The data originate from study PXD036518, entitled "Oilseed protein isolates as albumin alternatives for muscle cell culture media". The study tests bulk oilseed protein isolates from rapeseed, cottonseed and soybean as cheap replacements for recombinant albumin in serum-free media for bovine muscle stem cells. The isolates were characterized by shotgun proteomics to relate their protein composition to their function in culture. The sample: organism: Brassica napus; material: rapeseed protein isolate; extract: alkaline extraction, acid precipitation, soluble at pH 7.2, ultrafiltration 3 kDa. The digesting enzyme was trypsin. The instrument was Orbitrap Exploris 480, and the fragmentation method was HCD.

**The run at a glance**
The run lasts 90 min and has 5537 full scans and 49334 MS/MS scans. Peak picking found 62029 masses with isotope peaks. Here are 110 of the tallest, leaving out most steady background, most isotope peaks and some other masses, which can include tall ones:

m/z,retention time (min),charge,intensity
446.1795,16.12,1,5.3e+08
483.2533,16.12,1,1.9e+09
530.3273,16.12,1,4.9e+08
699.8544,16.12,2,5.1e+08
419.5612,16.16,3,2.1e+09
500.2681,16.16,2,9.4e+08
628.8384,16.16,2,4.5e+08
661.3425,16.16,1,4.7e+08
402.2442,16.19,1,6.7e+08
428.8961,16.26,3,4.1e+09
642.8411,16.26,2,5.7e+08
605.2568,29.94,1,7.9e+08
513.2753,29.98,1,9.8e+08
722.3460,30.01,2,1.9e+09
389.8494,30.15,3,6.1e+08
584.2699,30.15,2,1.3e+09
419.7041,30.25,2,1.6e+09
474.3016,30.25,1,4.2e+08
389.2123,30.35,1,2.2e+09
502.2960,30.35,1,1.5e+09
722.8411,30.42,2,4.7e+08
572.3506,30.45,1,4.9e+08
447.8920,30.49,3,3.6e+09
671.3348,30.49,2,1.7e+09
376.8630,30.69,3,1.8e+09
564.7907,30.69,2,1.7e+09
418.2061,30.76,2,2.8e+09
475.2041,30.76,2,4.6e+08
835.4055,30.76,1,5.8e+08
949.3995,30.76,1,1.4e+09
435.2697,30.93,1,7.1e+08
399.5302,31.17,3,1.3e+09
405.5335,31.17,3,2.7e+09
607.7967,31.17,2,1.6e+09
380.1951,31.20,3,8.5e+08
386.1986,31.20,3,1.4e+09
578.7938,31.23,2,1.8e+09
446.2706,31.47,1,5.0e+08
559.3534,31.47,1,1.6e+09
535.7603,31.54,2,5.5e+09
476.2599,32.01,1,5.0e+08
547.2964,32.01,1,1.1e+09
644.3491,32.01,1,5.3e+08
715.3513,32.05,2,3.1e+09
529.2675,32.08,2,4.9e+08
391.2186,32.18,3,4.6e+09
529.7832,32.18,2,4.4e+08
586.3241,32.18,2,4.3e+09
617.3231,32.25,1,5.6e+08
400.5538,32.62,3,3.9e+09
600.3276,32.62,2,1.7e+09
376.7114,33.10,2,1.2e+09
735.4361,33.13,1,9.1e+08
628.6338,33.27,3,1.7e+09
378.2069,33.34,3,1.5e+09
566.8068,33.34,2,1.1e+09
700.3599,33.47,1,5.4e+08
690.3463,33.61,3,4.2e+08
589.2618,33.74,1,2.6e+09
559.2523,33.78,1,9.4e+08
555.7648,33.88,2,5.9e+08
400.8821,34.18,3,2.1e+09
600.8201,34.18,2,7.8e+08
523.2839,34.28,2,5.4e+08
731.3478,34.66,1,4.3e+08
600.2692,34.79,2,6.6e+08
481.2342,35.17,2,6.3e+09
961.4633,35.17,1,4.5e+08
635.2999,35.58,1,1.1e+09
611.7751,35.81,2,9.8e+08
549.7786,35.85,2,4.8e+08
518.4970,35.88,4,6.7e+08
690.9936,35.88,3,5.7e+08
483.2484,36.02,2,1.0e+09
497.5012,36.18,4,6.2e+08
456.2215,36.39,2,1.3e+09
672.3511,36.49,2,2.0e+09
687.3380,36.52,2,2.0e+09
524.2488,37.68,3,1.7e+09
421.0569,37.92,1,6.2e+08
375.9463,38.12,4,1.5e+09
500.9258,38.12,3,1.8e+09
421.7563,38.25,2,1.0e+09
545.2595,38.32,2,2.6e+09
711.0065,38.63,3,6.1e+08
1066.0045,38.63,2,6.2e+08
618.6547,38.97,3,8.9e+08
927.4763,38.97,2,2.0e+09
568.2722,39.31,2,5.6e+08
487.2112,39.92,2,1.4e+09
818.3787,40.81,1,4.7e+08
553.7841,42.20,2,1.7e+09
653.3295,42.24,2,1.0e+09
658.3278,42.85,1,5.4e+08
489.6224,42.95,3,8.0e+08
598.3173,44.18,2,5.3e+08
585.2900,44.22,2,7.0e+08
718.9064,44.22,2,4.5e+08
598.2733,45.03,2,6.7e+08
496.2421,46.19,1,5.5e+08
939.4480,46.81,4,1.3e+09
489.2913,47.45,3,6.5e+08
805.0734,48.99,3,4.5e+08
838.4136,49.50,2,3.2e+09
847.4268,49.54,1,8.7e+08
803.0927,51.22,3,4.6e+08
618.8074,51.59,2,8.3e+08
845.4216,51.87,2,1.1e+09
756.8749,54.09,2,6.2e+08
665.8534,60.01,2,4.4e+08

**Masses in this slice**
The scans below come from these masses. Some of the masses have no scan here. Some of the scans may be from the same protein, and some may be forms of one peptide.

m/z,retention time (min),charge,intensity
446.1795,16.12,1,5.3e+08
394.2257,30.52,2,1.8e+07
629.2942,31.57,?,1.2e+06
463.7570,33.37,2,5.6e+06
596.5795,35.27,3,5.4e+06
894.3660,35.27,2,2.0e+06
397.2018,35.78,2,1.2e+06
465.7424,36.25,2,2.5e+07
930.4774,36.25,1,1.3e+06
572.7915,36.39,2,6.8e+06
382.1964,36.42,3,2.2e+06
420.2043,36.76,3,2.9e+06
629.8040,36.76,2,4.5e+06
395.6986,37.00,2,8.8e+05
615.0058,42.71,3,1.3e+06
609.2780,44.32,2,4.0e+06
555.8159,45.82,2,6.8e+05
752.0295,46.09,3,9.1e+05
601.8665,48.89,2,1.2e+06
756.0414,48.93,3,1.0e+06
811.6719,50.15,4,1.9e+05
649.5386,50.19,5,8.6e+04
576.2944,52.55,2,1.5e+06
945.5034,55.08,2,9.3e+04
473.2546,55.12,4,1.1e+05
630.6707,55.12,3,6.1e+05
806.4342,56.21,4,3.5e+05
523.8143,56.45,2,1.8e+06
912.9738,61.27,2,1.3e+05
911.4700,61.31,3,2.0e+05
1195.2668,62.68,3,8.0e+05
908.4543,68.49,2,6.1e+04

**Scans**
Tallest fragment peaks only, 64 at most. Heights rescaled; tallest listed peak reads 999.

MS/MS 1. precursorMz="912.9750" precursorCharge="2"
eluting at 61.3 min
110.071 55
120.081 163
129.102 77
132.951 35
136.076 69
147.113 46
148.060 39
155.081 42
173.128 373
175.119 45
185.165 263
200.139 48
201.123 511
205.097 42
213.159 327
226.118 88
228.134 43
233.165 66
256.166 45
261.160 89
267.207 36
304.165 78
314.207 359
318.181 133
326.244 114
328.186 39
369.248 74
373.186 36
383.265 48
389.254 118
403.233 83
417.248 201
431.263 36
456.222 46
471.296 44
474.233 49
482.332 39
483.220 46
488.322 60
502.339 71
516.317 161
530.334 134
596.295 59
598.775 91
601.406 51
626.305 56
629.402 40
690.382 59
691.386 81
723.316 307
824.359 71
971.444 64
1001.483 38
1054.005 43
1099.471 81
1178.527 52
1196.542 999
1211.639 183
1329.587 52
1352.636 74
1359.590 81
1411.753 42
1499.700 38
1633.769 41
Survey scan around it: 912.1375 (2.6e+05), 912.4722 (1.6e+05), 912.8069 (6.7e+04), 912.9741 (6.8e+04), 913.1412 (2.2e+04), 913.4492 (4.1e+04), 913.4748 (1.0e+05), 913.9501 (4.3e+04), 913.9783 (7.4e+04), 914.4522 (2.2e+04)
Interpretation: VILFGVPGAFTPTC(+57.02)SMK, probability 0.99
Source protein: a variant or close relative of Glutaredoxin-dependent peroxiredoxin (HID58_005456, A0ABQ8E8P8)
Ions assigned: immonium F 120.081 | y1-18 129.102 | y1 147.113 | int(PG) 155.081 | a2 185.165 | int(FG) 205.097 | b2 213.159 | int(PGA) 226.118 | int(LF-28) 233.165 | int(LF) 261.160 | int(FGV) 304.165 | int(LFG) 318.181 | b3 326.244 | int(PGAF) 373.186 | int(LFGV) 417.248 | int(ILFG) 431.263 | int(PGAFT) 474.233 | a5 502.339 | b5 530.334 | y11^2 598.775 | a6 601.406 | b6 629.402 | y6 723.316 | y7 824.359 | y11-18 1178.527 | y11 1196.542 | y13 1352.636 | y14 1499.700

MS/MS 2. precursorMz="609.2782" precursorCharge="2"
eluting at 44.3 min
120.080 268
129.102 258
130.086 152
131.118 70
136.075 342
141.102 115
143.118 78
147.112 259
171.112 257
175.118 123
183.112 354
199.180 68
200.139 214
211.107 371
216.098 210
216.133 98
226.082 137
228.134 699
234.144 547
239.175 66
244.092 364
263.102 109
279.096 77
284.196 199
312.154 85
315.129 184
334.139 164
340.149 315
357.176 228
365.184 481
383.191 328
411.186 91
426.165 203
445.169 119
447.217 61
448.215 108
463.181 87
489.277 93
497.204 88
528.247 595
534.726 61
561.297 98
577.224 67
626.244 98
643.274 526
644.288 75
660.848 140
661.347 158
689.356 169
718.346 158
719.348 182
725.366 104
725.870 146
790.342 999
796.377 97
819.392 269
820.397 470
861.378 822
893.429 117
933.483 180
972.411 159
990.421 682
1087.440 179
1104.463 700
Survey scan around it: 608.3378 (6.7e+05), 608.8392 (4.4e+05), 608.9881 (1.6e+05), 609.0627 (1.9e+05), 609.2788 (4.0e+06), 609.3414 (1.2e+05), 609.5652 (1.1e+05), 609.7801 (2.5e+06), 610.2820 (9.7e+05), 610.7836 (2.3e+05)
Interpretation: INEAFDYMSK, probability 0.99
Source protein: alcohol dehydrogenase (DARMORV10_C06P31450.1, A0A816QEJ1)
Ions assigned: immonium F 120.080 | y1-18 129.102 | y1-17 130.086 | immonium Y 136.075 | y1 147.112 | a2 200.139 | b2-17 211.107 | int(NE-28) 216.098 | y2-18 216.133 | int(NE-18) 226.082 | b2 228.134 | y2 234.144 | int(NE) 244.092 | int(FD) 263.102 | int(DY) 279.096 | int(NEA) 315.129 | int(AFD) 334.139 | b3-17 340.149 | b3 357.176 | y3 365.184 | b4-17 411.186 | int(FDY) 426.165 | int(EAFD) 463.181 | int(AFDY) 497.204 | y4 528.247 | y5-17 626.244 | y5 643.274 | y6 790.342 | y7 861.378 | y8-18 972.411 | y8 990.421 | y9-17 1087.440 | y9 1104.463
Further peaks fit a co-eluting peptide: VALITGGDSGIGR (2+, m/z 608.34): b2 171.112 | y1 175.118 | b3 284.196 | y5 489.277 | y8 718.346 | y9 819.392

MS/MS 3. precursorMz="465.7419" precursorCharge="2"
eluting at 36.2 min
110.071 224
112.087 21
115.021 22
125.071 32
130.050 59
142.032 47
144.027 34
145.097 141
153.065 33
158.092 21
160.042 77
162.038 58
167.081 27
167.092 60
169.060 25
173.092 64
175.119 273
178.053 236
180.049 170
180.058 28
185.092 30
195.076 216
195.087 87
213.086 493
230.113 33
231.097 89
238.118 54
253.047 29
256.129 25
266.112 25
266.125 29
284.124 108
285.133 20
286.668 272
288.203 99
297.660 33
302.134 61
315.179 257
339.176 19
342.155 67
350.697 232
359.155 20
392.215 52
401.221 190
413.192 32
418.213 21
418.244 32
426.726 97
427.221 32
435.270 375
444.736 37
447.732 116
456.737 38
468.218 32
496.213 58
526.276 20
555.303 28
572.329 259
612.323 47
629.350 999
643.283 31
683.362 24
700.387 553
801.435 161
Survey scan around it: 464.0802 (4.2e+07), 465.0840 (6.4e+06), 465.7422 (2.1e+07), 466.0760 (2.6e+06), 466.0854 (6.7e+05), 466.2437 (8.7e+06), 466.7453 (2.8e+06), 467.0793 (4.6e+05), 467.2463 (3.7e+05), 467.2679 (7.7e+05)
Interpretation: (+42.01)-STAGHFIR, probability 0.99
Source protein: alcohol dehydrogenase (DARMORV10_C06P31450.1, A0A816QEJ1)
Ions assigned: immonium H 110.071 | immonium R-17 112.087 | b1 130.050 | int(TA-28) 145.097 | y1-17 158.092 | int(GH-28) 167.092 | int(TA) 173.092 | y1 175.119 | int(GH) 195.087 | b2-18 213.086 | int(TAG) 230.113 | b2 231.097 | int(AGH) 266.125 | b3-18 284.124 | int(HF) 285.133 | y4^2 286.668 | y2 288.203 | b3 302.134 | y5^2 315.179 | int(GHF) 342.155 | y6^2 350.697 | b4 359.155 | y7-18^2 392.215 | y7^2 401.221 | int(AGHF) 413.192 | y3-17 418.244 | y3 435.270 | parent-18^2 456.737 | a5 468.218 | b5 496.213 | y4-17 555.303 | y4 572.329 | y5-17 612.323 | y5 629.350 | b6 643.283 | y6-17 683.362 | y6 700.387 | y7 801.435

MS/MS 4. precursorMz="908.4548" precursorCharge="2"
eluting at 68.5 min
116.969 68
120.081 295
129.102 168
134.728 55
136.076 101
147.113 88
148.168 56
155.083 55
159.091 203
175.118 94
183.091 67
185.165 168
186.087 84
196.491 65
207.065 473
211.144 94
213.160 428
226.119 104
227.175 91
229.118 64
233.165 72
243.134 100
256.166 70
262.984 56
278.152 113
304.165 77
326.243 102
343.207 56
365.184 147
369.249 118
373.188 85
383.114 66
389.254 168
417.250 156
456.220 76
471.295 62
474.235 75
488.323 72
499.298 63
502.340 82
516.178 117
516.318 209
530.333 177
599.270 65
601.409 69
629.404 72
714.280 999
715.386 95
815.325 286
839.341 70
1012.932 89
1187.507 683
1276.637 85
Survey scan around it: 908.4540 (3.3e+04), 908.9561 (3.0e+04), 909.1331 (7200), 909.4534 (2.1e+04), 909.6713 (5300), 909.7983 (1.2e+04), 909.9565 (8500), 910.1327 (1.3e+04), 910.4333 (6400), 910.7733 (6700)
Compared with scan 1, the neutral mass is about 9.04 Da lighter. The peaks in common include scan 1's b2, b3, b5, b6 and y1. Moved by the same mass: scan 1's y6 to 714.280, y7 to 815.325, y11 to 1187.507.
Interpretation: VILFGVPGAFTPTC(+47.98)SMK, probability 0.90
Source protein: a variant or close relative of Glutaredoxin-dependent peroxiredoxin (HID58_005456, A0ABQ8E8P8)
Ions assigned: immonium F 120.081 | y1-18 129.102 | y1 147.113 | int(PG) 155.083 | a2 185.165 | b2 213.160 | int(PGA) 226.119 | int(IL) 227.175 | y2 278.152 | int(FGV) 304.165 | b3 326.243 | y3 365.184 | int(PGAF) 373.188 | int(LFGV) 417.250 | int(PGAFT) 474.235 | a5 502.340 | y4 516.178 | b5 530.333 | a6 601.409 | b6 629.404 | y6 714.280 | y7 815.325 | y11 1187.507

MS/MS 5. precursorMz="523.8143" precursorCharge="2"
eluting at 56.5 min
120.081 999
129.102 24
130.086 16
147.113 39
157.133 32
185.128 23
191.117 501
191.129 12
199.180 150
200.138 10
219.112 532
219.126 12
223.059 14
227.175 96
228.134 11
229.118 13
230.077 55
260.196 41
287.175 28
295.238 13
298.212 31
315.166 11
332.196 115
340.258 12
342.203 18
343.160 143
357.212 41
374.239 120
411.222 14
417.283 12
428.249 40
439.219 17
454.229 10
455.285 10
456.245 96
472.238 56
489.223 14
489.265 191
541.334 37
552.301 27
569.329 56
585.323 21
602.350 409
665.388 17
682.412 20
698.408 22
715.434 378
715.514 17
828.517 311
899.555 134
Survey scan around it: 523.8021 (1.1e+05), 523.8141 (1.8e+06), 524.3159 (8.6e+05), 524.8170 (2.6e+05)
Interpretation: FALLIDNLK, probability 0.80; alternatively FALLLDNLK, probability 0.20
Leucine and isoleucine cannot be told apart here.
Source protein: Glutaredoxin-dependent peroxiredoxin (HID58_005456, A0ABQ8E8P8)
Ions assigned (best match): immonium F 120.081 | y1-18 129.102 | y1-17 130.086 | y1 147.113 | int(AL-28) 157.133 | int(AL) 185.128 | a2 191.117 | int(LL-28) 199.180 | int(NL-28) 200.138 | b2 219.112 | int(LL) 227.175 | int(NL) 228.134 | int(ID) 229.118 | int(DN) 230.077 | y2 260.196 | int(ALL) 298.212 | b3 332.196 | int(LLI) 340.258 | int(LID) 342.203 | int(IDN) 343.160 | y3-17 357.212 | y3 374.239 | int(LLID) 455.285 | int(LIDN) 456.245 | y4-17 472.238 | y4 489.265 | y5-17 585.323 | y5 602.350 | y6-17 698.408 | y6 715.434 | y7 828.517 | y8 899.555

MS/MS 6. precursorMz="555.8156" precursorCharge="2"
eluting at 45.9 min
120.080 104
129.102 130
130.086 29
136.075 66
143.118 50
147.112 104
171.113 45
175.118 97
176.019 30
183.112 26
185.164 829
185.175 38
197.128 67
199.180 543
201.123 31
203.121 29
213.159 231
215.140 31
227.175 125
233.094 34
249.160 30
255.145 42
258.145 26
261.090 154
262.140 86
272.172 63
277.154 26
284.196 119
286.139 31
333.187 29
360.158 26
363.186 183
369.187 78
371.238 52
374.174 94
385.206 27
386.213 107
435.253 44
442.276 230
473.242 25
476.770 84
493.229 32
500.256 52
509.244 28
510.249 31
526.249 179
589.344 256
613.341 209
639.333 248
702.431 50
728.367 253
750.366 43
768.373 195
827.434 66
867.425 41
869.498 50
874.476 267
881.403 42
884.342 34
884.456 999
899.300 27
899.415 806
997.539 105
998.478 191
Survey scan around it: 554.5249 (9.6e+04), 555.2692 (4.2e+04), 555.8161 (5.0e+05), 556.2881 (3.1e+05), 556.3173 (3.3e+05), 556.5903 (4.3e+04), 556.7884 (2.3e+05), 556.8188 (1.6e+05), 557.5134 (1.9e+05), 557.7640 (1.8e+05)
Interpretation: IIGVDLNPNR, probability 0.95
Source protein: alcohol dehydrogenase (DARMORV10_C06P31450.1, A0A816QEJ1)
Ions assigned: y1 175.118 | a2 199.180 | b2 227.175 | b3 284.196 | y3-17 369.187 | int(IGVD) 385.206 | y3 386.213 | y4 500.256 | y5 613.341 | y6 728.367 | y7 827.434 | y8-17 867.425 | y8 884.456 | y9 997.539
Further peaks fit a co-eluting peptide: IVMELYTDK (2+, m/z 556.29): y1 147.112 | b2 213.159 | y2 262.140 | y3 363.186 | b4 473.242 | y4 526.249 | y5 639.333 | y6 768.373 | y7 899.415 | y8 998.478

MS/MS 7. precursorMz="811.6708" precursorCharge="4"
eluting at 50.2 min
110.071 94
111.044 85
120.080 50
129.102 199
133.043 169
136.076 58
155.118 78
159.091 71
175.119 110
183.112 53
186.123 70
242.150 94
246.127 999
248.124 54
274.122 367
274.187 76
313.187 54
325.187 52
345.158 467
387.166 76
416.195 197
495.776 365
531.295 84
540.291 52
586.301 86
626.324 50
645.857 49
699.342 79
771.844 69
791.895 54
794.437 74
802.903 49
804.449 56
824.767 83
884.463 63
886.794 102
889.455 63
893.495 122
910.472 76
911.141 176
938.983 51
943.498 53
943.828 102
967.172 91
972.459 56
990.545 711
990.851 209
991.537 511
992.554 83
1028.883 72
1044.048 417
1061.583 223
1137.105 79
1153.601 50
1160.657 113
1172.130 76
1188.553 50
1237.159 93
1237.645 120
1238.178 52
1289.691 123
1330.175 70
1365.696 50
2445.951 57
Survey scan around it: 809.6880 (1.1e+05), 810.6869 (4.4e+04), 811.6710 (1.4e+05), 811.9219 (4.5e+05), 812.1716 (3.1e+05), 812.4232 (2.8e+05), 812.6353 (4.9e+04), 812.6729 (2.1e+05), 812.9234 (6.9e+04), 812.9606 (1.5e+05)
Interpretation: C(+57.02)LAAVAWEAGKPLVMEEVEVAPPQKHEVR, probability 0.99
Source protein: alcohol dehydrogenase (DARMORV10_C06P31450.1, A0A816QEJ1)
Ions assigned: immonium H 110.071 | a1 133.043 | immonium W 159.091 | y1 175.119 | int(GK) 186.123 | int(AAV) 242.150 | a2 246.127 | b2 274.122 | y2 274.187 | int(AAVA) 313.187 | b3 345.158 | int(AWE) 387.166 | b4 416.195 | y8^2 495.776 | y9^2 531.295 | y4 540.291 | b6 586.301 | y16^3 626.324 | int(PLVMEE) 699.342 | y22^3 824.767 | y23^3 886.794 | y15^2 889.455 | y7 893.495 | y24^3 910.472 | y16^2 938.983 | y25^3 943.498 | y25^3 isotope 943.828 | y26^3 967.172 | b9 972.459 | y8 990.545 | y18^2 1044.048 | y9 1061.583 | y10 1160.657 | y21^2 1172.130 | y11 1289.691

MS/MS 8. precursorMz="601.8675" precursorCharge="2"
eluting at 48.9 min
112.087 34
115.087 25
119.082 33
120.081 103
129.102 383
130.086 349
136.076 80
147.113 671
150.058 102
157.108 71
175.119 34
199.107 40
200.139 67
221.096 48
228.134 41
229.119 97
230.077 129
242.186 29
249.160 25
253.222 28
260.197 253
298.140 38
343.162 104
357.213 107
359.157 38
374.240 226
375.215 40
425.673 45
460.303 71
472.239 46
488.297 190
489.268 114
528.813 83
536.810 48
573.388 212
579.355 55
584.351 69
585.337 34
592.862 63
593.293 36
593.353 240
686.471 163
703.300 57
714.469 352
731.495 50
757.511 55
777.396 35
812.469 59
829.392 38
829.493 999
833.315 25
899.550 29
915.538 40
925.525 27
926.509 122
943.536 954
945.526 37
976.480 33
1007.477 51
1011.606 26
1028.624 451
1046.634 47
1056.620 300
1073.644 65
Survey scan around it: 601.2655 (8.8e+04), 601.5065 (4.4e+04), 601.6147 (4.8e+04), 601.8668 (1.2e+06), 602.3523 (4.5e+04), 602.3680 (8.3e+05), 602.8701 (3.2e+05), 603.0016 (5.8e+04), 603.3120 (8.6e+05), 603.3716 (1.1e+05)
Interpretation: RFALLIDNLK, probability 0.80; alternatively RFALLLDNLK, probability 0.20
Leucine and isoleucine cannot be told apart here.
Source protein: Glutaredoxin-dependent peroxiredoxin (HID58_005456, A0ABQ8E8P8)
Ions assigned (best match): immonium R-17 112.087 | immonium F 120.081 | y1-18 129.102 | y1-17 130.086 | y1 147.113 | int(NL-28) 200.139 | int(NL) 228.134 | int(ID) 229.119 | int(DN) 230.077 | y2-18 242.186 | y2 260.197 | int(IDN) 343.162 | y3-17 357.213 | y3 374.240 | b3 375.215 | a4 460.303 | y4-17 472.239 | b4 488.297 | y4 489.268 | b9^2 528.813 | b5-17 584.351 | parent-18^2 592.862 | parent-17^2 593.353 | a6 686.471 | b6 714.469 | b7-17 812.469 | b7 829.493 | y8 899.550 | a8 915.538 | b8-18 925.525 | b8-17 926.509 | b8 943.536 | a9 1028.624 | y9 1046.634 | b9 1056.620

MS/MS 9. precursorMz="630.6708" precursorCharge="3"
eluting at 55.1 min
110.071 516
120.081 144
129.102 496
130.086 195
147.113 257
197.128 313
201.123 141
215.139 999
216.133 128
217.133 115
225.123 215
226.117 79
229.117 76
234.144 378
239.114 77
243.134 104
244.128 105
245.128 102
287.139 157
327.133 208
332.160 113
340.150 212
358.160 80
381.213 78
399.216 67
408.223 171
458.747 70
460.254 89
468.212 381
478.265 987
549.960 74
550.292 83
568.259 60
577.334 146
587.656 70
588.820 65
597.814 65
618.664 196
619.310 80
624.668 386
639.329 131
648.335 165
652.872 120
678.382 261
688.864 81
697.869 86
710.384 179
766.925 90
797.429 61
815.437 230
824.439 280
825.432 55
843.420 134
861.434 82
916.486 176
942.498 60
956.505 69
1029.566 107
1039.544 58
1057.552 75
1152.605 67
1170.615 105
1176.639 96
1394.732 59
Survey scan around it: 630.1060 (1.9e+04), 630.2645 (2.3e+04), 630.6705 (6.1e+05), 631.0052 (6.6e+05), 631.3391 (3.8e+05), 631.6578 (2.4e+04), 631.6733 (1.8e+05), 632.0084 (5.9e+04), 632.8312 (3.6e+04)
Interpretation: ELDLDKFITHTVPFSK, probability 0.99
Source protein: alcohol dehydrogenase (DARMORV10_C06P31450.1, A0A816QEJ1)
Ions assigned: immonium H 110.071 | immonium F 120.081 | y1-18 129.102 | y1-17 130.086 | y1 147.113 | int(VP) 197.128 | int(TV) 201.123 | a2 215.139 | y2-18 216.133 | int(PF-28) 217.133 | b2-18 225.123 | int(LD) 229.117 | y2 234.144 | int(TH) 239.114 | b2 243.134 | int(DK) 244.128 | int(PF) 245.128 | int(PFS) 332.160 | b3-18 340.150 | b3 358.160 | y3 381.213 | y7-18^2 399.216 | y7^2 408.223 | y8^2 458.747 | y4-18 460.254 | y4 478.265 | y14^3 549.960 | y14^3 isotope 550.292 | b5-18 568.259 | y5 577.334 | y15^3 587.656 | y10^2 588.820 | b10-18^2 597.814 | parent-18^3 624.668 | b11-18^2 648.335 | y11^2 652.872 | y6 678.382 | b12-18^2 697.869 | y12^2 710.384 | y13^2 766.925 | y7-18 797.429 | y7 815.437 | y14^2 824.439 | b7-18 843.420 | b7 861.434 | y8 916.486 | b8-18 956.505 | y9 1029.566 | b9-18 1057.552 | y10 1176.639 | b12-18 1394.732

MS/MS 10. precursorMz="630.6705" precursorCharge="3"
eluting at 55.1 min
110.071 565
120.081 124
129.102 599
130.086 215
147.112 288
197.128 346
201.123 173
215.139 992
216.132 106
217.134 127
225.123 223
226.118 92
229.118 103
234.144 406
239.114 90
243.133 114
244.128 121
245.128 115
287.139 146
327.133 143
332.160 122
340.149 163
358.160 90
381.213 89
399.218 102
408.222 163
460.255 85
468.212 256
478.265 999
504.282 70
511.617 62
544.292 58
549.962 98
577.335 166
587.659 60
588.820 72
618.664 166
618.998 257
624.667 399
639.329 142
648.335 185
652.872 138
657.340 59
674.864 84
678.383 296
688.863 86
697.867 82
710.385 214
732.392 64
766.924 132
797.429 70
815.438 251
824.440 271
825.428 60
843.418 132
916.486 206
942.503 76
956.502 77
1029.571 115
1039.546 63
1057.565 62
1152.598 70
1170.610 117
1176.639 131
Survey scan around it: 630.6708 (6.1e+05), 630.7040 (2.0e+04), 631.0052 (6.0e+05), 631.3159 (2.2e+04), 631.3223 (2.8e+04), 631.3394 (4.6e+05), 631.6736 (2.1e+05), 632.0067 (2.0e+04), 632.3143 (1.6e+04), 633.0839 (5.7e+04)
The same precursor as scan 9 and at about the same time. The peaks in common include scan 9's y10, y10^2, y11^2, y12^2, y13^2, y14^2, y14^3 and y15^3.
Interpretation: ELDLDKFITHTVPFSK, probability 0.99
Source protein: alcohol dehydrogenase (DARMORV10_C06P31450.1, A0A816QEJ1)
Ions assigned: immonium H 110.071 | immonium F 120.081 | y1-18 129.102 | y1-17 130.086 | y1 147.112 | int(VP) 197.128 | int(TV) 201.123 | a2 215.139 | y2-18 216.132 | int(PF-28) 217.134 | b2-18 225.123 | int(LD) 229.118 | y2 234.144 | int(TH) 239.114 | b2 243.133 | int(DK) 244.128 | int(PF) 245.128 | int(PFS) 332.160 | b3-18 340.149 | b3 358.160 | y3 381.213 | y7-18^2 399.218 | y7^2 408.222 | y4-18 460.255 | y4 478.265 | int(LDKF) 504.282 | y13^3 511.617 | y14^3 549.962 | y5 577.335 | y15^3 587.659 | y10^2 588.820 | parent-18^3 624.667 | b11-18^2 648.335 | y11^2 652.872 | b11^2 657.340 | y6 678.383 | b12-18^2 697.867 | y12^2 710.385 | y13^2 766.924 | y7-18 797.429 | y7 815.438 | y14^2 824.440 | b7-18 843.418 | y8 916.486 | b8-18 956.502 | y9 1029.571 | y10 1176.639

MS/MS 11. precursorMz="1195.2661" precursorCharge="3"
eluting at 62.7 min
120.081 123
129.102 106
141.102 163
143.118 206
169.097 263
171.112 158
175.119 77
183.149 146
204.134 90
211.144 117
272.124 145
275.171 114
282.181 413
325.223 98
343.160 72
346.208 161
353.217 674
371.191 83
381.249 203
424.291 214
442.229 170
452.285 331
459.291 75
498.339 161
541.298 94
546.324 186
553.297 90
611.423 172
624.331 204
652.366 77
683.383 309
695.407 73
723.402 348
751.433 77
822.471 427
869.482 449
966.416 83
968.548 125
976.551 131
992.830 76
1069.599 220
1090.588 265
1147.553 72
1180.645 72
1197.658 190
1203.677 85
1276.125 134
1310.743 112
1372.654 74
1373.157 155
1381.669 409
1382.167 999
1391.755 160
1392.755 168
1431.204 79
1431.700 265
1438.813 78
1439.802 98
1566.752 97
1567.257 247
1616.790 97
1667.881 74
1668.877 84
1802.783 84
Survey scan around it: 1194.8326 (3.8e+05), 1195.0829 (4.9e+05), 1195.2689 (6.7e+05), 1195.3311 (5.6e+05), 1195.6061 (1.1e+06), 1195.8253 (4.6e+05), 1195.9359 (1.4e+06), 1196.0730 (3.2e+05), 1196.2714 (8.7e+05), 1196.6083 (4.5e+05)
Interpretation: APIAVGDVVPDGSISFFDENDQLQTVSVHSLAAGK, probability 0.99
Source protein: Glutaredoxin-dependent peroxiredoxin (HID58_005456, A0ABQ8E8P8)
Ions assigned: immonium F 120.081 | y1-18 129.102 | a2 141.102 | int(AV-28) 143.118 | b2 169.097 | int(AV) 171.112 | int(PI-28) 183.149 | y2 204.134 | int(PI) 211.144 | int(VGD) 272.124 | y3 275.171 | b3 282.181 | a4 325.223 | int(AVGD) 343.160 | y4 346.208 | b4 353.217 | int(VGDV) 371.191 | int(PIAV) 381.249 | a5 424.291 | b5 452.285 | y5 459.291 | y6 546.324 | int(PIAVGD) 553.297 | b7 624.331 | y7 683.383 | a8 695.407 | b8 723.402 | b9 822.471 | y9 869.482 | y10 968.548 | y11 1069.599 | y12 1197.658 | y13 1310.743 | y26-18^2 1372.654 | y26-17^2 1373.157 | y26^2 1381.669 | y26^2 isotope 1382.167 | y27^2 1431.204 | y30^2 1566.752 | y30^2 isotope 1567.257 | y16 1667.881 | y16 isotope 1668.877

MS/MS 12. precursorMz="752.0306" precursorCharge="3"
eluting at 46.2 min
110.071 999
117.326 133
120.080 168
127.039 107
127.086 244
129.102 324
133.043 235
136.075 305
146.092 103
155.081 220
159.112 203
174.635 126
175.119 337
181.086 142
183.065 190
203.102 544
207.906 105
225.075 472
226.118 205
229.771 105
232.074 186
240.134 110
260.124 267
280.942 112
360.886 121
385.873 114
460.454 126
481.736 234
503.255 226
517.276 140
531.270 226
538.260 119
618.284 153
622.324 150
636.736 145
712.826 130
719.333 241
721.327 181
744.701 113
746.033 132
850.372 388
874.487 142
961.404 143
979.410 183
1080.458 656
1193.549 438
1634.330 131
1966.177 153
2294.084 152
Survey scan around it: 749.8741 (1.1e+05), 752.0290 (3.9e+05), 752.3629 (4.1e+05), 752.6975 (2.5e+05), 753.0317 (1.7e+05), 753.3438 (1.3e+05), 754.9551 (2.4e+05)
Interpretation: EHDKPVQQVITEMTDGGVDR, probability 0.90
Source protein: a variant or close relative of alcohol dehydrogenase (DARMORV10_C06P31450.1, A0A816QEJ1)
Ions assigned: immonium H 110.071 | y1 175.119 | b8^2 481.736 | y5 503.255 | b9^2 531.270 | y6 618.284 | y7 719.333 | parent-18^3 746.033 | y8 850.372 | y9-18 961.404 | y9 979.410 | y10 1080.458 | y11 1193.549

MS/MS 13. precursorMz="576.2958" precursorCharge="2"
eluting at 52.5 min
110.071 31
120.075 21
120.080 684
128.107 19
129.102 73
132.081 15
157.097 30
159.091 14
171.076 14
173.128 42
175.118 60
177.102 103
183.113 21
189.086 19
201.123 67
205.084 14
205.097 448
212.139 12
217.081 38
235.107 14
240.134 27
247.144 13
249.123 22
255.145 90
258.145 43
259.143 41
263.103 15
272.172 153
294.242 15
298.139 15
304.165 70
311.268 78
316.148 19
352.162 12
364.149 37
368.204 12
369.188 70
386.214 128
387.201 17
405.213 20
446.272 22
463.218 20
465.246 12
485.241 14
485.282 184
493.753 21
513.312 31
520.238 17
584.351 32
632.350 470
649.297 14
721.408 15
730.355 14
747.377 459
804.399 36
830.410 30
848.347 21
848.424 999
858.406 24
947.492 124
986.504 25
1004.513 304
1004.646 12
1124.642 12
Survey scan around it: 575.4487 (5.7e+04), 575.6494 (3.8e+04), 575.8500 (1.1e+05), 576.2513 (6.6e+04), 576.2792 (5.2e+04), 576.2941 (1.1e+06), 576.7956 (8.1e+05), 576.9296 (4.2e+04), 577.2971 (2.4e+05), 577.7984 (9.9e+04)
Interpretation: FGVTDFVNPR, probability 0.99
Source protein: alcohol dehydrogenase (DARMORV10_C06P31450.1, A0A816QEJ1)
Ions assigned: immonium F 120.080 | int(GV-28) 129.102 | int(GV) 157.097 | int(VT-28) 173.128 | y1 175.118 | a2 177.102 | int(VT-18) 183.113 | int(TD-28) 189.086 | int(VT) 201.123 | b2 205.097 | int(TD) 217.081 | int(DF-28) 235.107 | int(GVT-18) 240.134 | int(FV) 247.144 | y2-17 255.145 | int(GVT) 258.145 | int(DF) 263.103 | y2 272.172 | int(VTD-18) 298.139 | b3 304.165 | int(VTD) 316.148 | int(TDF) 364.149 | y3-18 368.204 | y3-17 369.188 | y3 386.214 | b4-18 387.201 | b4 405.213 | int(VTDF) 463.218 | y8-18^2 465.246 | y4 485.282 | y9-18^2 493.753 | b5 520.238 | y5 632.350 | b6-18 649.297 | y6-17 730.355 | y6 747.377 | y7-18 830.410 | y7 848.424 | y8 947.492 | y9-18 986.504 | y9 1004.513

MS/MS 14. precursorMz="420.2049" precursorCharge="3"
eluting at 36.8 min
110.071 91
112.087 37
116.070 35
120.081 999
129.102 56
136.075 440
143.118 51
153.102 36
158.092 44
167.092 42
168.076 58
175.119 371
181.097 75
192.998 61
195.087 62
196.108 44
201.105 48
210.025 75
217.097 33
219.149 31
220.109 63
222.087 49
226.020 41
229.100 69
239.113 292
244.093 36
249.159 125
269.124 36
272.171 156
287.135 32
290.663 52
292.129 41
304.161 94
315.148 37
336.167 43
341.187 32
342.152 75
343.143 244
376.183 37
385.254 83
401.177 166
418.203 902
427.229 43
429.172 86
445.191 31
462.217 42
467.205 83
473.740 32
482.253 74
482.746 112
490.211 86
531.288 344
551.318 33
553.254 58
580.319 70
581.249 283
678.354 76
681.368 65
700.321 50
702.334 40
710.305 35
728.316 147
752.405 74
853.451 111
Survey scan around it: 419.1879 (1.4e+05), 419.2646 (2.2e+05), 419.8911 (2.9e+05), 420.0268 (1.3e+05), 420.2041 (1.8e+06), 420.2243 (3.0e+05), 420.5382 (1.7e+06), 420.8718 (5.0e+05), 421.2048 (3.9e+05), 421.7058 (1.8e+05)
Interpretation: THPMNFLNER, probability 0.99
Source protein: alcohol dehydrogenase (DARMORV10_C06P31450.1, A0A816QEJ1)
Ions assigned: immonium H 110.071 | immonium R-17 112.087 | immonium F 120.081 | y1-17 158.092 | y1 175.119 | int(PM-28) 201.105 | int(PM) 229.100 | b2 239.113 | int(NE) 244.093 | y2-17 287.135 | y2 304.161 | b3 336.167 | int(PMN) 343.143 | y3-17 401.177 | y3 418.203 | b4 467.205 | int(PMNF) 490.211 | y4 531.288 | a5 553.254 | b5 581.249 | y5 678.354 | a6 700.321 | b6-18 710.305 | b6 728.316

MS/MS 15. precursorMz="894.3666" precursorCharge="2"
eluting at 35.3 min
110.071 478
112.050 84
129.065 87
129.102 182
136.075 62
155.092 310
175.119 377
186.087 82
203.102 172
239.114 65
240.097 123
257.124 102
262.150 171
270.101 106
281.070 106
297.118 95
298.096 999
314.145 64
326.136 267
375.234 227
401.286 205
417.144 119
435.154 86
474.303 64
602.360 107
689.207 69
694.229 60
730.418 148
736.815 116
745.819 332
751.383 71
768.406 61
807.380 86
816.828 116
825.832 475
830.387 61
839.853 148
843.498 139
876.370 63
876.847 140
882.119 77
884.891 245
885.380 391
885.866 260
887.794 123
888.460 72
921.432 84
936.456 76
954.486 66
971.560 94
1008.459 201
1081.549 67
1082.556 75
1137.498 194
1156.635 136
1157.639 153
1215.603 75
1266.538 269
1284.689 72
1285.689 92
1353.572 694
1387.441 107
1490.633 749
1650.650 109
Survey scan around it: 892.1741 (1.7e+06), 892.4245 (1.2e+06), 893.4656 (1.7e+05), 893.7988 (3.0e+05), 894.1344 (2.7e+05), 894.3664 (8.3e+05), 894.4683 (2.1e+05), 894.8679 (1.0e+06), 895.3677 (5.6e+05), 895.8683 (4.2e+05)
Interpretation: HC(+57.02)HSEESNMC(+57.02)DLLR, probability 0.99
Source protein: alcohol dehydrogenase (DARMORV10_C06P31450.1, A0A816QEJ1)
Ions assigned: immonium H 110.071 | y1 175.119 | a2 270.101 | b2 298.096 | y3 401.286 | b3-18 417.144 | b3 435.154 | b11^2 694.229 | y12-18^2 736.815 | y12^2 745.819 | y6 807.380 | y13-18^2 816.828 | y13^2 825.832 | y7 921.432 | y8 1008.459 | y9 1137.498 | y10 1266.538 | y11 1353.572 | b11 1387.441 | y12 1490.633 | y13 1650.650

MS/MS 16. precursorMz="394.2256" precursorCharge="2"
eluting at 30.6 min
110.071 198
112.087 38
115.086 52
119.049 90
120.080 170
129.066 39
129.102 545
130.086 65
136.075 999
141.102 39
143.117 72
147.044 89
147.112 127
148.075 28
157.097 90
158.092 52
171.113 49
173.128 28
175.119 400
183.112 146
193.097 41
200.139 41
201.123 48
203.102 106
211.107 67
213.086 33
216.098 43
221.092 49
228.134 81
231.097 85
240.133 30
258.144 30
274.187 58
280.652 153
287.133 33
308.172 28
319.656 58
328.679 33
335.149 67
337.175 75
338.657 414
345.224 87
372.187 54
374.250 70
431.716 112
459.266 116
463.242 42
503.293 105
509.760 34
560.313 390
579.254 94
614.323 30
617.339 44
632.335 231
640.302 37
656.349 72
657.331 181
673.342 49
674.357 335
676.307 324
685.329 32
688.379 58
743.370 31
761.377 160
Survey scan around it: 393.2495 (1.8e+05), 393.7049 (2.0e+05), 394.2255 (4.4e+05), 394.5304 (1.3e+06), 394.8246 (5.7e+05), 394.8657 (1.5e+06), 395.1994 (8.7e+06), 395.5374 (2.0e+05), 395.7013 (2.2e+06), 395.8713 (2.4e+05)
Interpretation: IGGGEARK, probability 0.95
Source protein: ZF-HD dimerization-type domain-containing protein (LOC100811041, A0A0R0KZC7, Glycine max)
Ions assigned: immonium R-17 112.087 | y1-18 129.102 | y1-17 130.086 | a2 143.117 | y1 147.112 | b2 171.113 | a3 200.139 | b3 228.134 | y7-18^2 328.679 | y3 374.250 | y4 503.293 | y5 560.313 | y6 617.339 | y7-18 656.349 | y7-17 657.331 | y7 674.357

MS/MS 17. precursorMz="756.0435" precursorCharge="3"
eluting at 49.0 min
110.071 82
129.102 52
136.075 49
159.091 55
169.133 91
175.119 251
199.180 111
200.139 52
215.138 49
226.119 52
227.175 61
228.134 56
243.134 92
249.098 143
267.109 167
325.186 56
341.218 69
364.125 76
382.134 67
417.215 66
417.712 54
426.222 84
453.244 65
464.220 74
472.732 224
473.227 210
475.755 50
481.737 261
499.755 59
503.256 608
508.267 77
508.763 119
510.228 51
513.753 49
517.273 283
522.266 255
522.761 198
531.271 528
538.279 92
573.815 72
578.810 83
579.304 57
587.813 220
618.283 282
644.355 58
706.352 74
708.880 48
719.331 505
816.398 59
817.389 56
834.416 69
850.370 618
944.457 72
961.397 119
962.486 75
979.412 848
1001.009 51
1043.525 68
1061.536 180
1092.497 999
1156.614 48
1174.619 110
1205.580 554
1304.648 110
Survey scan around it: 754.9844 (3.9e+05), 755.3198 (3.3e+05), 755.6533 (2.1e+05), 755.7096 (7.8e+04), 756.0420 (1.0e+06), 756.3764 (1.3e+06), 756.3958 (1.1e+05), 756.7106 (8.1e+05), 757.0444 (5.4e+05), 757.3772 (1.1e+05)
Interpretation: EHDKPVQQVIIEMTDGGVDR, probability 0.99
Source protein: alcohol dehydrogenase (DARMORV10_C06P31450.1, A0A816QEJ1)
Ions assigned: immonium H 110.071 | y1 175.119 | int(II-28) 199.180 | int(VQ-28) 200.139 | int(IE-28) 215.138 | int(II) 227.175 | int(VQ) 228.134 | int(IE) 243.134 | b2-18 249.098 | b2 267.109 | int(PVQ) 325.186 | int(QVI) 341.218 | b3-18 364.125 | b3 382.134 | b7^2 417.712 | int(PVQQ) 453.244 | b8-18^2 472.732 | b8-17^2 473.227 | b8^2 481.737 | y5 503.256 | b4 510.228 | b9-18^2 522.266 | b9-17^2 522.761 | b9^2 531.271 | b10-18^2 578.810 | b10-17^2 579.304 | b10^2 587.813 | y6 618.283 | b11^2 644.355 | b6 706.352 | b12^2 708.880 | y7 719.331 | b7-18 816.398 | b7-17 817.389 | b7 834.416 | y8 850.370 | b8-18 944.457 | y9-18 961.397 | y9 979.412 | b9-18 1043.525 | b9 1061.536 | y10 1092.497 | b10-18 1156.614 | b10 1174.619 | y11 1205.580 | y12 1304.648

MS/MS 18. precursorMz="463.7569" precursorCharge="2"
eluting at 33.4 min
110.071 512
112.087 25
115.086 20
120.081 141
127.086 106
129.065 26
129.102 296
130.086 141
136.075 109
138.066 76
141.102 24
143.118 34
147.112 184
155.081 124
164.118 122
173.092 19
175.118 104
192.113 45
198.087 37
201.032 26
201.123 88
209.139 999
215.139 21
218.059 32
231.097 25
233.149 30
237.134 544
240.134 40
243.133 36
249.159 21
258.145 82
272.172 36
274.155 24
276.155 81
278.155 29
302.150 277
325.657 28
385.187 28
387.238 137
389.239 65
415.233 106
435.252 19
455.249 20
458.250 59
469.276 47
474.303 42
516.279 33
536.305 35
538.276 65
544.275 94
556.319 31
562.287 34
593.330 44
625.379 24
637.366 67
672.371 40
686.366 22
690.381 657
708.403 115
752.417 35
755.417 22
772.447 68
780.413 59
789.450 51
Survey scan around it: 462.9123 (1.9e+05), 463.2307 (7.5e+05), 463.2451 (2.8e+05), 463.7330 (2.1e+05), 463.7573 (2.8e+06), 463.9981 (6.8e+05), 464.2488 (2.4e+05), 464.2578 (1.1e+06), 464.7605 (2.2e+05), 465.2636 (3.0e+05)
Interpretation: HVPGFIEK, probability 0.99
Source protein: Glutaredoxin-dependent peroxiredoxin (HID58_005456, A0ABQ8E8P8)
Ions assigned: immonium H 110.071 | immonium F 120.081 | int(PG-28) 127.086 | y1-18 129.102 | y1-17 130.086 | y1 147.112 | int(PG) 155.081 | a2 209.139 | int(IE-28) 215.139 | b2 237.134 | int(IE) 243.133 | y2-18 258.145 | y2 276.155 | int(PGF) 302.150 | y3 389.239 | int(PGFI) 415.233 | parent-17^2 455.249 | y4 536.305 | b5 538.276 | int(PGFIE) 544.275 | y5 593.330 | y6-18 672.371 | y6 690.381 | y7 789.450

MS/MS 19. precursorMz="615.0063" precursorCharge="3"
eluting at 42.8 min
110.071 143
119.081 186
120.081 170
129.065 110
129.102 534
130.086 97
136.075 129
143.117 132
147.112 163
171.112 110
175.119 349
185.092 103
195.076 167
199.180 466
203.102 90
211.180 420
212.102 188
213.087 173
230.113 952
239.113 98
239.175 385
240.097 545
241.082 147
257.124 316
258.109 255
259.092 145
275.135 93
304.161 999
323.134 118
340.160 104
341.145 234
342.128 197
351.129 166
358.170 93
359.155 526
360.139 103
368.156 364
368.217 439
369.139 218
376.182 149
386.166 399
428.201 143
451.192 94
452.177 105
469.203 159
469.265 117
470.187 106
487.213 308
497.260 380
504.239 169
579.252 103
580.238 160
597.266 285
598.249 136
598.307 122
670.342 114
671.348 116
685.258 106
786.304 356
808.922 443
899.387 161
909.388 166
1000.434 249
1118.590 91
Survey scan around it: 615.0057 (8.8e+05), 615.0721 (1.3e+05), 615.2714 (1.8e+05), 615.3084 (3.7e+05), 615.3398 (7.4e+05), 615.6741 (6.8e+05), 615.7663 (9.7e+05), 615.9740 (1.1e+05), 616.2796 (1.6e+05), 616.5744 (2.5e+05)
Interpretation: IIGVDLNPNRFEEAKK, probability 0.60; alternatively other, probability 0.40
Source protein: alcohol dehydrogenase (DARMORV10_C06P31450.1, A0A816QEJ1), if the peptide is right
Ions assigned: immonium F 120.081 | y1-18 129.102 | y1-17 130.086 | y1 147.112 | a2 199.180 | y14^2 808.922 | y9 1118.590

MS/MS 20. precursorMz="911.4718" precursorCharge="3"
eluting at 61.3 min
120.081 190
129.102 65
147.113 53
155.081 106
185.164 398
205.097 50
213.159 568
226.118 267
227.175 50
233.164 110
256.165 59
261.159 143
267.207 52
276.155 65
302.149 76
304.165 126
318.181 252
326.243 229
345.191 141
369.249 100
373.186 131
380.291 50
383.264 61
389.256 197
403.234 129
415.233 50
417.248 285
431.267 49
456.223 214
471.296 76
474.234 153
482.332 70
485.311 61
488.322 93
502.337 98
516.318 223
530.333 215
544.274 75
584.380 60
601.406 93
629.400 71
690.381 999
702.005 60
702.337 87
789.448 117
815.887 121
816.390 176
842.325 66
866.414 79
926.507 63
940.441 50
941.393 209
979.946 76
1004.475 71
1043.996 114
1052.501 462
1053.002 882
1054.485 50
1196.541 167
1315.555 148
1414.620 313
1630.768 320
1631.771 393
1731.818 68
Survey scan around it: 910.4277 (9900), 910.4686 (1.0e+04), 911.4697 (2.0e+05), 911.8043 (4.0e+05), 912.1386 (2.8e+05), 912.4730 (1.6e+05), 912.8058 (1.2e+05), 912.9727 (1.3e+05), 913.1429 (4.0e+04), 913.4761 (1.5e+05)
Compared with scan 18, the neutral mass is about 1805.89 Da heavier. The peaks in common include that scan's y1, y2, y6 and y7.
Interpretation: VILFGVPGAFTPTC(+57.02)SMQHVPGFIEK, probability 0.90
Source protein: Glutaredoxin-dependent peroxiredoxin (HID58_005456, A0ABQ8E8P8)
Ions assigned: immonium F 120.081 | y1-18 129.102 | y1 147.113 | a2 185.164 | b2 213.159 | int(PGA) 226.118 | y2 276.155 | int(PGF) 302.149 | int(FGV) 304.165 | int(LFG) 318.181 | b3 326.243 | int(PGAF) 373.186 | int(PGFI) 415.233 | int(LFGV) 417.248 | int(ILFG) 431.267 | int(PGAFT) 474.234 | a5 502.337 | b5 530.333 | int(PGFIE) 544.274 | a6 601.406 | b6 629.400 | y6 690.381 | y7 789.448 | y14^2 815.887 | y14^2 isotope 816.390 | y15^2 866.414 | y8 926.507 | y19-17^2 1043.996 | y19^2 1052.501 | y19^2 isotope 1053.002 | y14 1630.768 | y14 isotope 1631.771 | y15 1731.818

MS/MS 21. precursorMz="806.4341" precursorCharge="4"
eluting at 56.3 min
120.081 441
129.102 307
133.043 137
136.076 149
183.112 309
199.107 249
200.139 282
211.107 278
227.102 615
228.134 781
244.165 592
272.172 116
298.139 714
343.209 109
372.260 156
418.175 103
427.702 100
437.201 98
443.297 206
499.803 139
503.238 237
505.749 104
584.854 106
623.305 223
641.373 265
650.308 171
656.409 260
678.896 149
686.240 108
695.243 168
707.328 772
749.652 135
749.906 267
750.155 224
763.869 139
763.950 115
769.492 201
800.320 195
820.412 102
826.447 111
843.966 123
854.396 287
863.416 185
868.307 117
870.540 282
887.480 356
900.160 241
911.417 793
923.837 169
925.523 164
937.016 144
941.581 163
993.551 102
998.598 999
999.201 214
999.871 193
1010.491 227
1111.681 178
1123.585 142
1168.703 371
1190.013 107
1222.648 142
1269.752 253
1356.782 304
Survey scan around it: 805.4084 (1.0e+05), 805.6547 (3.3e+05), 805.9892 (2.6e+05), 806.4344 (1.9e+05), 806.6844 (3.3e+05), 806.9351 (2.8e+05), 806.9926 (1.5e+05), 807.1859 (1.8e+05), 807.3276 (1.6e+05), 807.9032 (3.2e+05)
Interpretation: INPEAPLDKVC(+57.02)IVSC(+57.02)GLSTGLGATLNVAKPK, probability 0.99
Source protein: alcohol dehydrogenase (DARMORV10_C06P31450.1, A0A816QEJ1)
Ions assigned: y1-18 129.102 | immonium C(cam) 133.043 | int(PE-28) 199.107 | a2 200.139 | b2-17 211.107 | int(PE) 227.102 | b2 228.134 | y2 244.165 | int(PEA) 298.139 | y3 372.260 | int(SC(+57.02)GL) 418.175 | b4-17 437.201 | y4 443.297 | y10^2 499.803 | y12^2 584.854 | int(PEAPLD) 623.305 | y6 656.409 | y14^2 678.896 | y29^4 749.652 | y29^4 isotope 749.906 | y29^4 2nd isotope 750.155 | y16^2 763.950 | y7 769.492 | y17^2 843.966 | y8 870.540 | y18^2 887.480 | y26^3 900.160 | y27^3 923.837 | y19^2 937.016 | y9 941.581 | y20^2 993.551 | y10 998.598 | y29^3 999.201 | y11 1111.681 | y12 1168.703 | y13 1269.752 | y14 1356.782

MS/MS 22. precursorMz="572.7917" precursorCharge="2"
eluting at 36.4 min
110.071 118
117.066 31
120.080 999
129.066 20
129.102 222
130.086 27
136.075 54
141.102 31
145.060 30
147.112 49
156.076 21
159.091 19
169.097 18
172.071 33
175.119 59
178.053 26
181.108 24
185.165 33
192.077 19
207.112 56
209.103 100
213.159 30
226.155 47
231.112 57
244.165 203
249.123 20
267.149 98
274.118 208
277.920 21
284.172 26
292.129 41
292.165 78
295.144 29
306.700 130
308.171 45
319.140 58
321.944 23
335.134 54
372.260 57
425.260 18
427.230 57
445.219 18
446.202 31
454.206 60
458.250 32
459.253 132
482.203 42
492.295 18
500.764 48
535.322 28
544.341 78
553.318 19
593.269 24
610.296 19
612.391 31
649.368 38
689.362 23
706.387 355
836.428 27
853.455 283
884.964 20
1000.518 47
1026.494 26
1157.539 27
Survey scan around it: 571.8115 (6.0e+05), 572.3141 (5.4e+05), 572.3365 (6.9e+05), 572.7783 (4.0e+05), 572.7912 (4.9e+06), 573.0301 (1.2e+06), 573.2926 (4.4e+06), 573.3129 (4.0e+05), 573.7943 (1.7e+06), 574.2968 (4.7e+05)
Interpretation: GSFFGNYKPK, probability 0.99
Source protein: alcohol dehydrogenase (DARMORV10_C06P31450.1, A0A816QEJ1)
Ions assigned: a2 117.066 | immonium F 120.080 | y1-18 129.102 | y1-17 130.086 | immonium Y 136.075 | b2 145.060 | y1 147.112 | int(GN) 172.071 | y2-18 226.155 | y2 244.165 | int(FF-28) 267.149 | b3-18 274.118 | b3 292.129 | int(YK) 292.165 | int(FF) 295.144 | int(FGN) 319.140 | int(GNY) 335.134 | y3 372.260 | y7^2 427.230 | int(FGNY) 482.203 | y8^2 500.764 | y4 535.322 | y5 649.368 | y6-17 689.362 | y6 706.387 | y7-17 836.428 | y7 853.455 | y8 1000.518

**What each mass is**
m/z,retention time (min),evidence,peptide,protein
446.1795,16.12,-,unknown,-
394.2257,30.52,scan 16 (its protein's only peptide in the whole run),IGGGEARK,ZF-HD dimerization-type domain-containing protein (A0A0R0KZC7) (rests on one peptide)
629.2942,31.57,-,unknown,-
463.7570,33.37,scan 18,HVPGFIEK,Glutaredoxin-dependent peroxiredoxin (A0ABQ8E8P8)
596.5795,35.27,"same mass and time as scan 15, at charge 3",HC(+57.02)HSEESNMC(+57.02)DLLR,alcohol dehydrogenase (A0A816QEJ1)
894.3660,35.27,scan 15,HC(+57.02)HSEESNMC(+57.02)DLLR,alcohol dehydrogenase (A0A816QEJ1)
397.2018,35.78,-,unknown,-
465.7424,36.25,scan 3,(+42.01)-STAGHFIR,alcohol dehydrogenase (A0A816QEJ1)
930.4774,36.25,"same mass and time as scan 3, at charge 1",(+42.01)-STAGHFIR,alcohol dehydrogenase (A0A816QEJ1)
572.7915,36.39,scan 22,GSFFGNYKPK,alcohol dehydrogenase (A0A816QEJ1)
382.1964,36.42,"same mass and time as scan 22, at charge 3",GSFFGNYKPK,alcohol dehydrogenase (A0A816QEJ1)
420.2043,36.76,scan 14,THPMNFLNER,alcohol dehydrogenase (A0A816QEJ1)
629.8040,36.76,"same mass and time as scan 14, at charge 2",THPMNFLNER,alcohol dehydrogenase (A0A816QEJ1)
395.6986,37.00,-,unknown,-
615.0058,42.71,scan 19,IIGVDLNPNRFEEAKK (uncertain),"alcohol dehydrogenase (A0A816QEJ1), if the peptide is right"
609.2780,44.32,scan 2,INEAFDYMSK,alcohol dehydrogenase (A0A816QEJ1)
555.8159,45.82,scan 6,IIGVDLNPNR,alcohol dehydrogenase (A0A816QEJ1)
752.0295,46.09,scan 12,EHDKPVQQVITEMTDGGVDR,a variant or close relative of alcohol dehydrogenase (A0A816QEJ1)
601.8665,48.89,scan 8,RFALLIDNLK (I or L uncertain),Glutaredoxin-dependent peroxiredoxin (A0ABQ8E8P8)
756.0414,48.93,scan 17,EHDKPVQQVIIEMTDGGVDR,alcohol dehydrogenase (A0A816QEJ1)
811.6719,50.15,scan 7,C(+57.02)LAAVAWEAGKPLVMEEVEVAPPQKHEVR,alcohol dehydrogenase (A0A816QEJ1)
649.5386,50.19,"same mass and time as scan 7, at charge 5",C(+57.02)LAAVAWEAGKPLVMEEVEVAPPQKHEVR,alcohol dehydrogenase (A0A816QEJ1)
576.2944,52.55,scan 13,FGVTDFVNPR,alcohol dehydrogenase (A0A816QEJ1)
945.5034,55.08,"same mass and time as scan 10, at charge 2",ELDLDKFITHTVPFSK,alcohol dehydrogenase (A0A816QEJ1)
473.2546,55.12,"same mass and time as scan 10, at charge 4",ELDLDKFITHTVPFSK,alcohol dehydrogenase (A0A816QEJ1)
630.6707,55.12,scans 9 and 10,ELDLDKFITHTVPFSK,alcohol dehydrogenase (A0A816QEJ1)
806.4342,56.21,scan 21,INPEAPLDKVC(+57.02)IVSC(+57.02)GLSTGLGATLNVAKPK,alcohol dehydrogenase (A0A816QEJ1)
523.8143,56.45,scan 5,FALLIDNLK (I or L uncertain),Glutaredoxin-dependent peroxiredoxin (A0ABQ8E8P8)
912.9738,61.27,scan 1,VILFGVPGAFTPTC(+57.02)SMK,a variant or close relative of Glutaredoxin-dependent peroxiredoxin (A0ABQ8E8P8)
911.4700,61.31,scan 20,VILFGVPGAFTPTC(+57.02)SMQHVPGFIEK,Glutaredoxin-dependent peroxiredoxin (A0ABQ8E8P8)
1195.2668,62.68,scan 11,APIAVGDVVPDGSISFFDENDQLQTVSVHSLAAGK,Glutaredoxin-dependent peroxiredoxin (A0ABQ8E8P8)
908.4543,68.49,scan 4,VILFGVPGAFTPTC(+47.98)SMK,a variant or close relative of Glutaredoxin-dependent peroxiredoxin (A0ABQ8E8P8)

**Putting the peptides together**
- Scans 1, 4, 5, 8, 11, 18 and 20: 6 peptides of Glutaredoxin-dependent peroxiredoxin (HID58_005456, A0ABQ8E8P8) or of its close relatives.
- Scans 2, 3, 6, 7, 9, 10, 12, 13, 14, 15, 17, 21 and 22: 12 peptides of alcohol dehydrogenase (DARMORV10_C06P31450.1, A0A816QEJ1) or of its close relatives. Scan 19 may belong here too.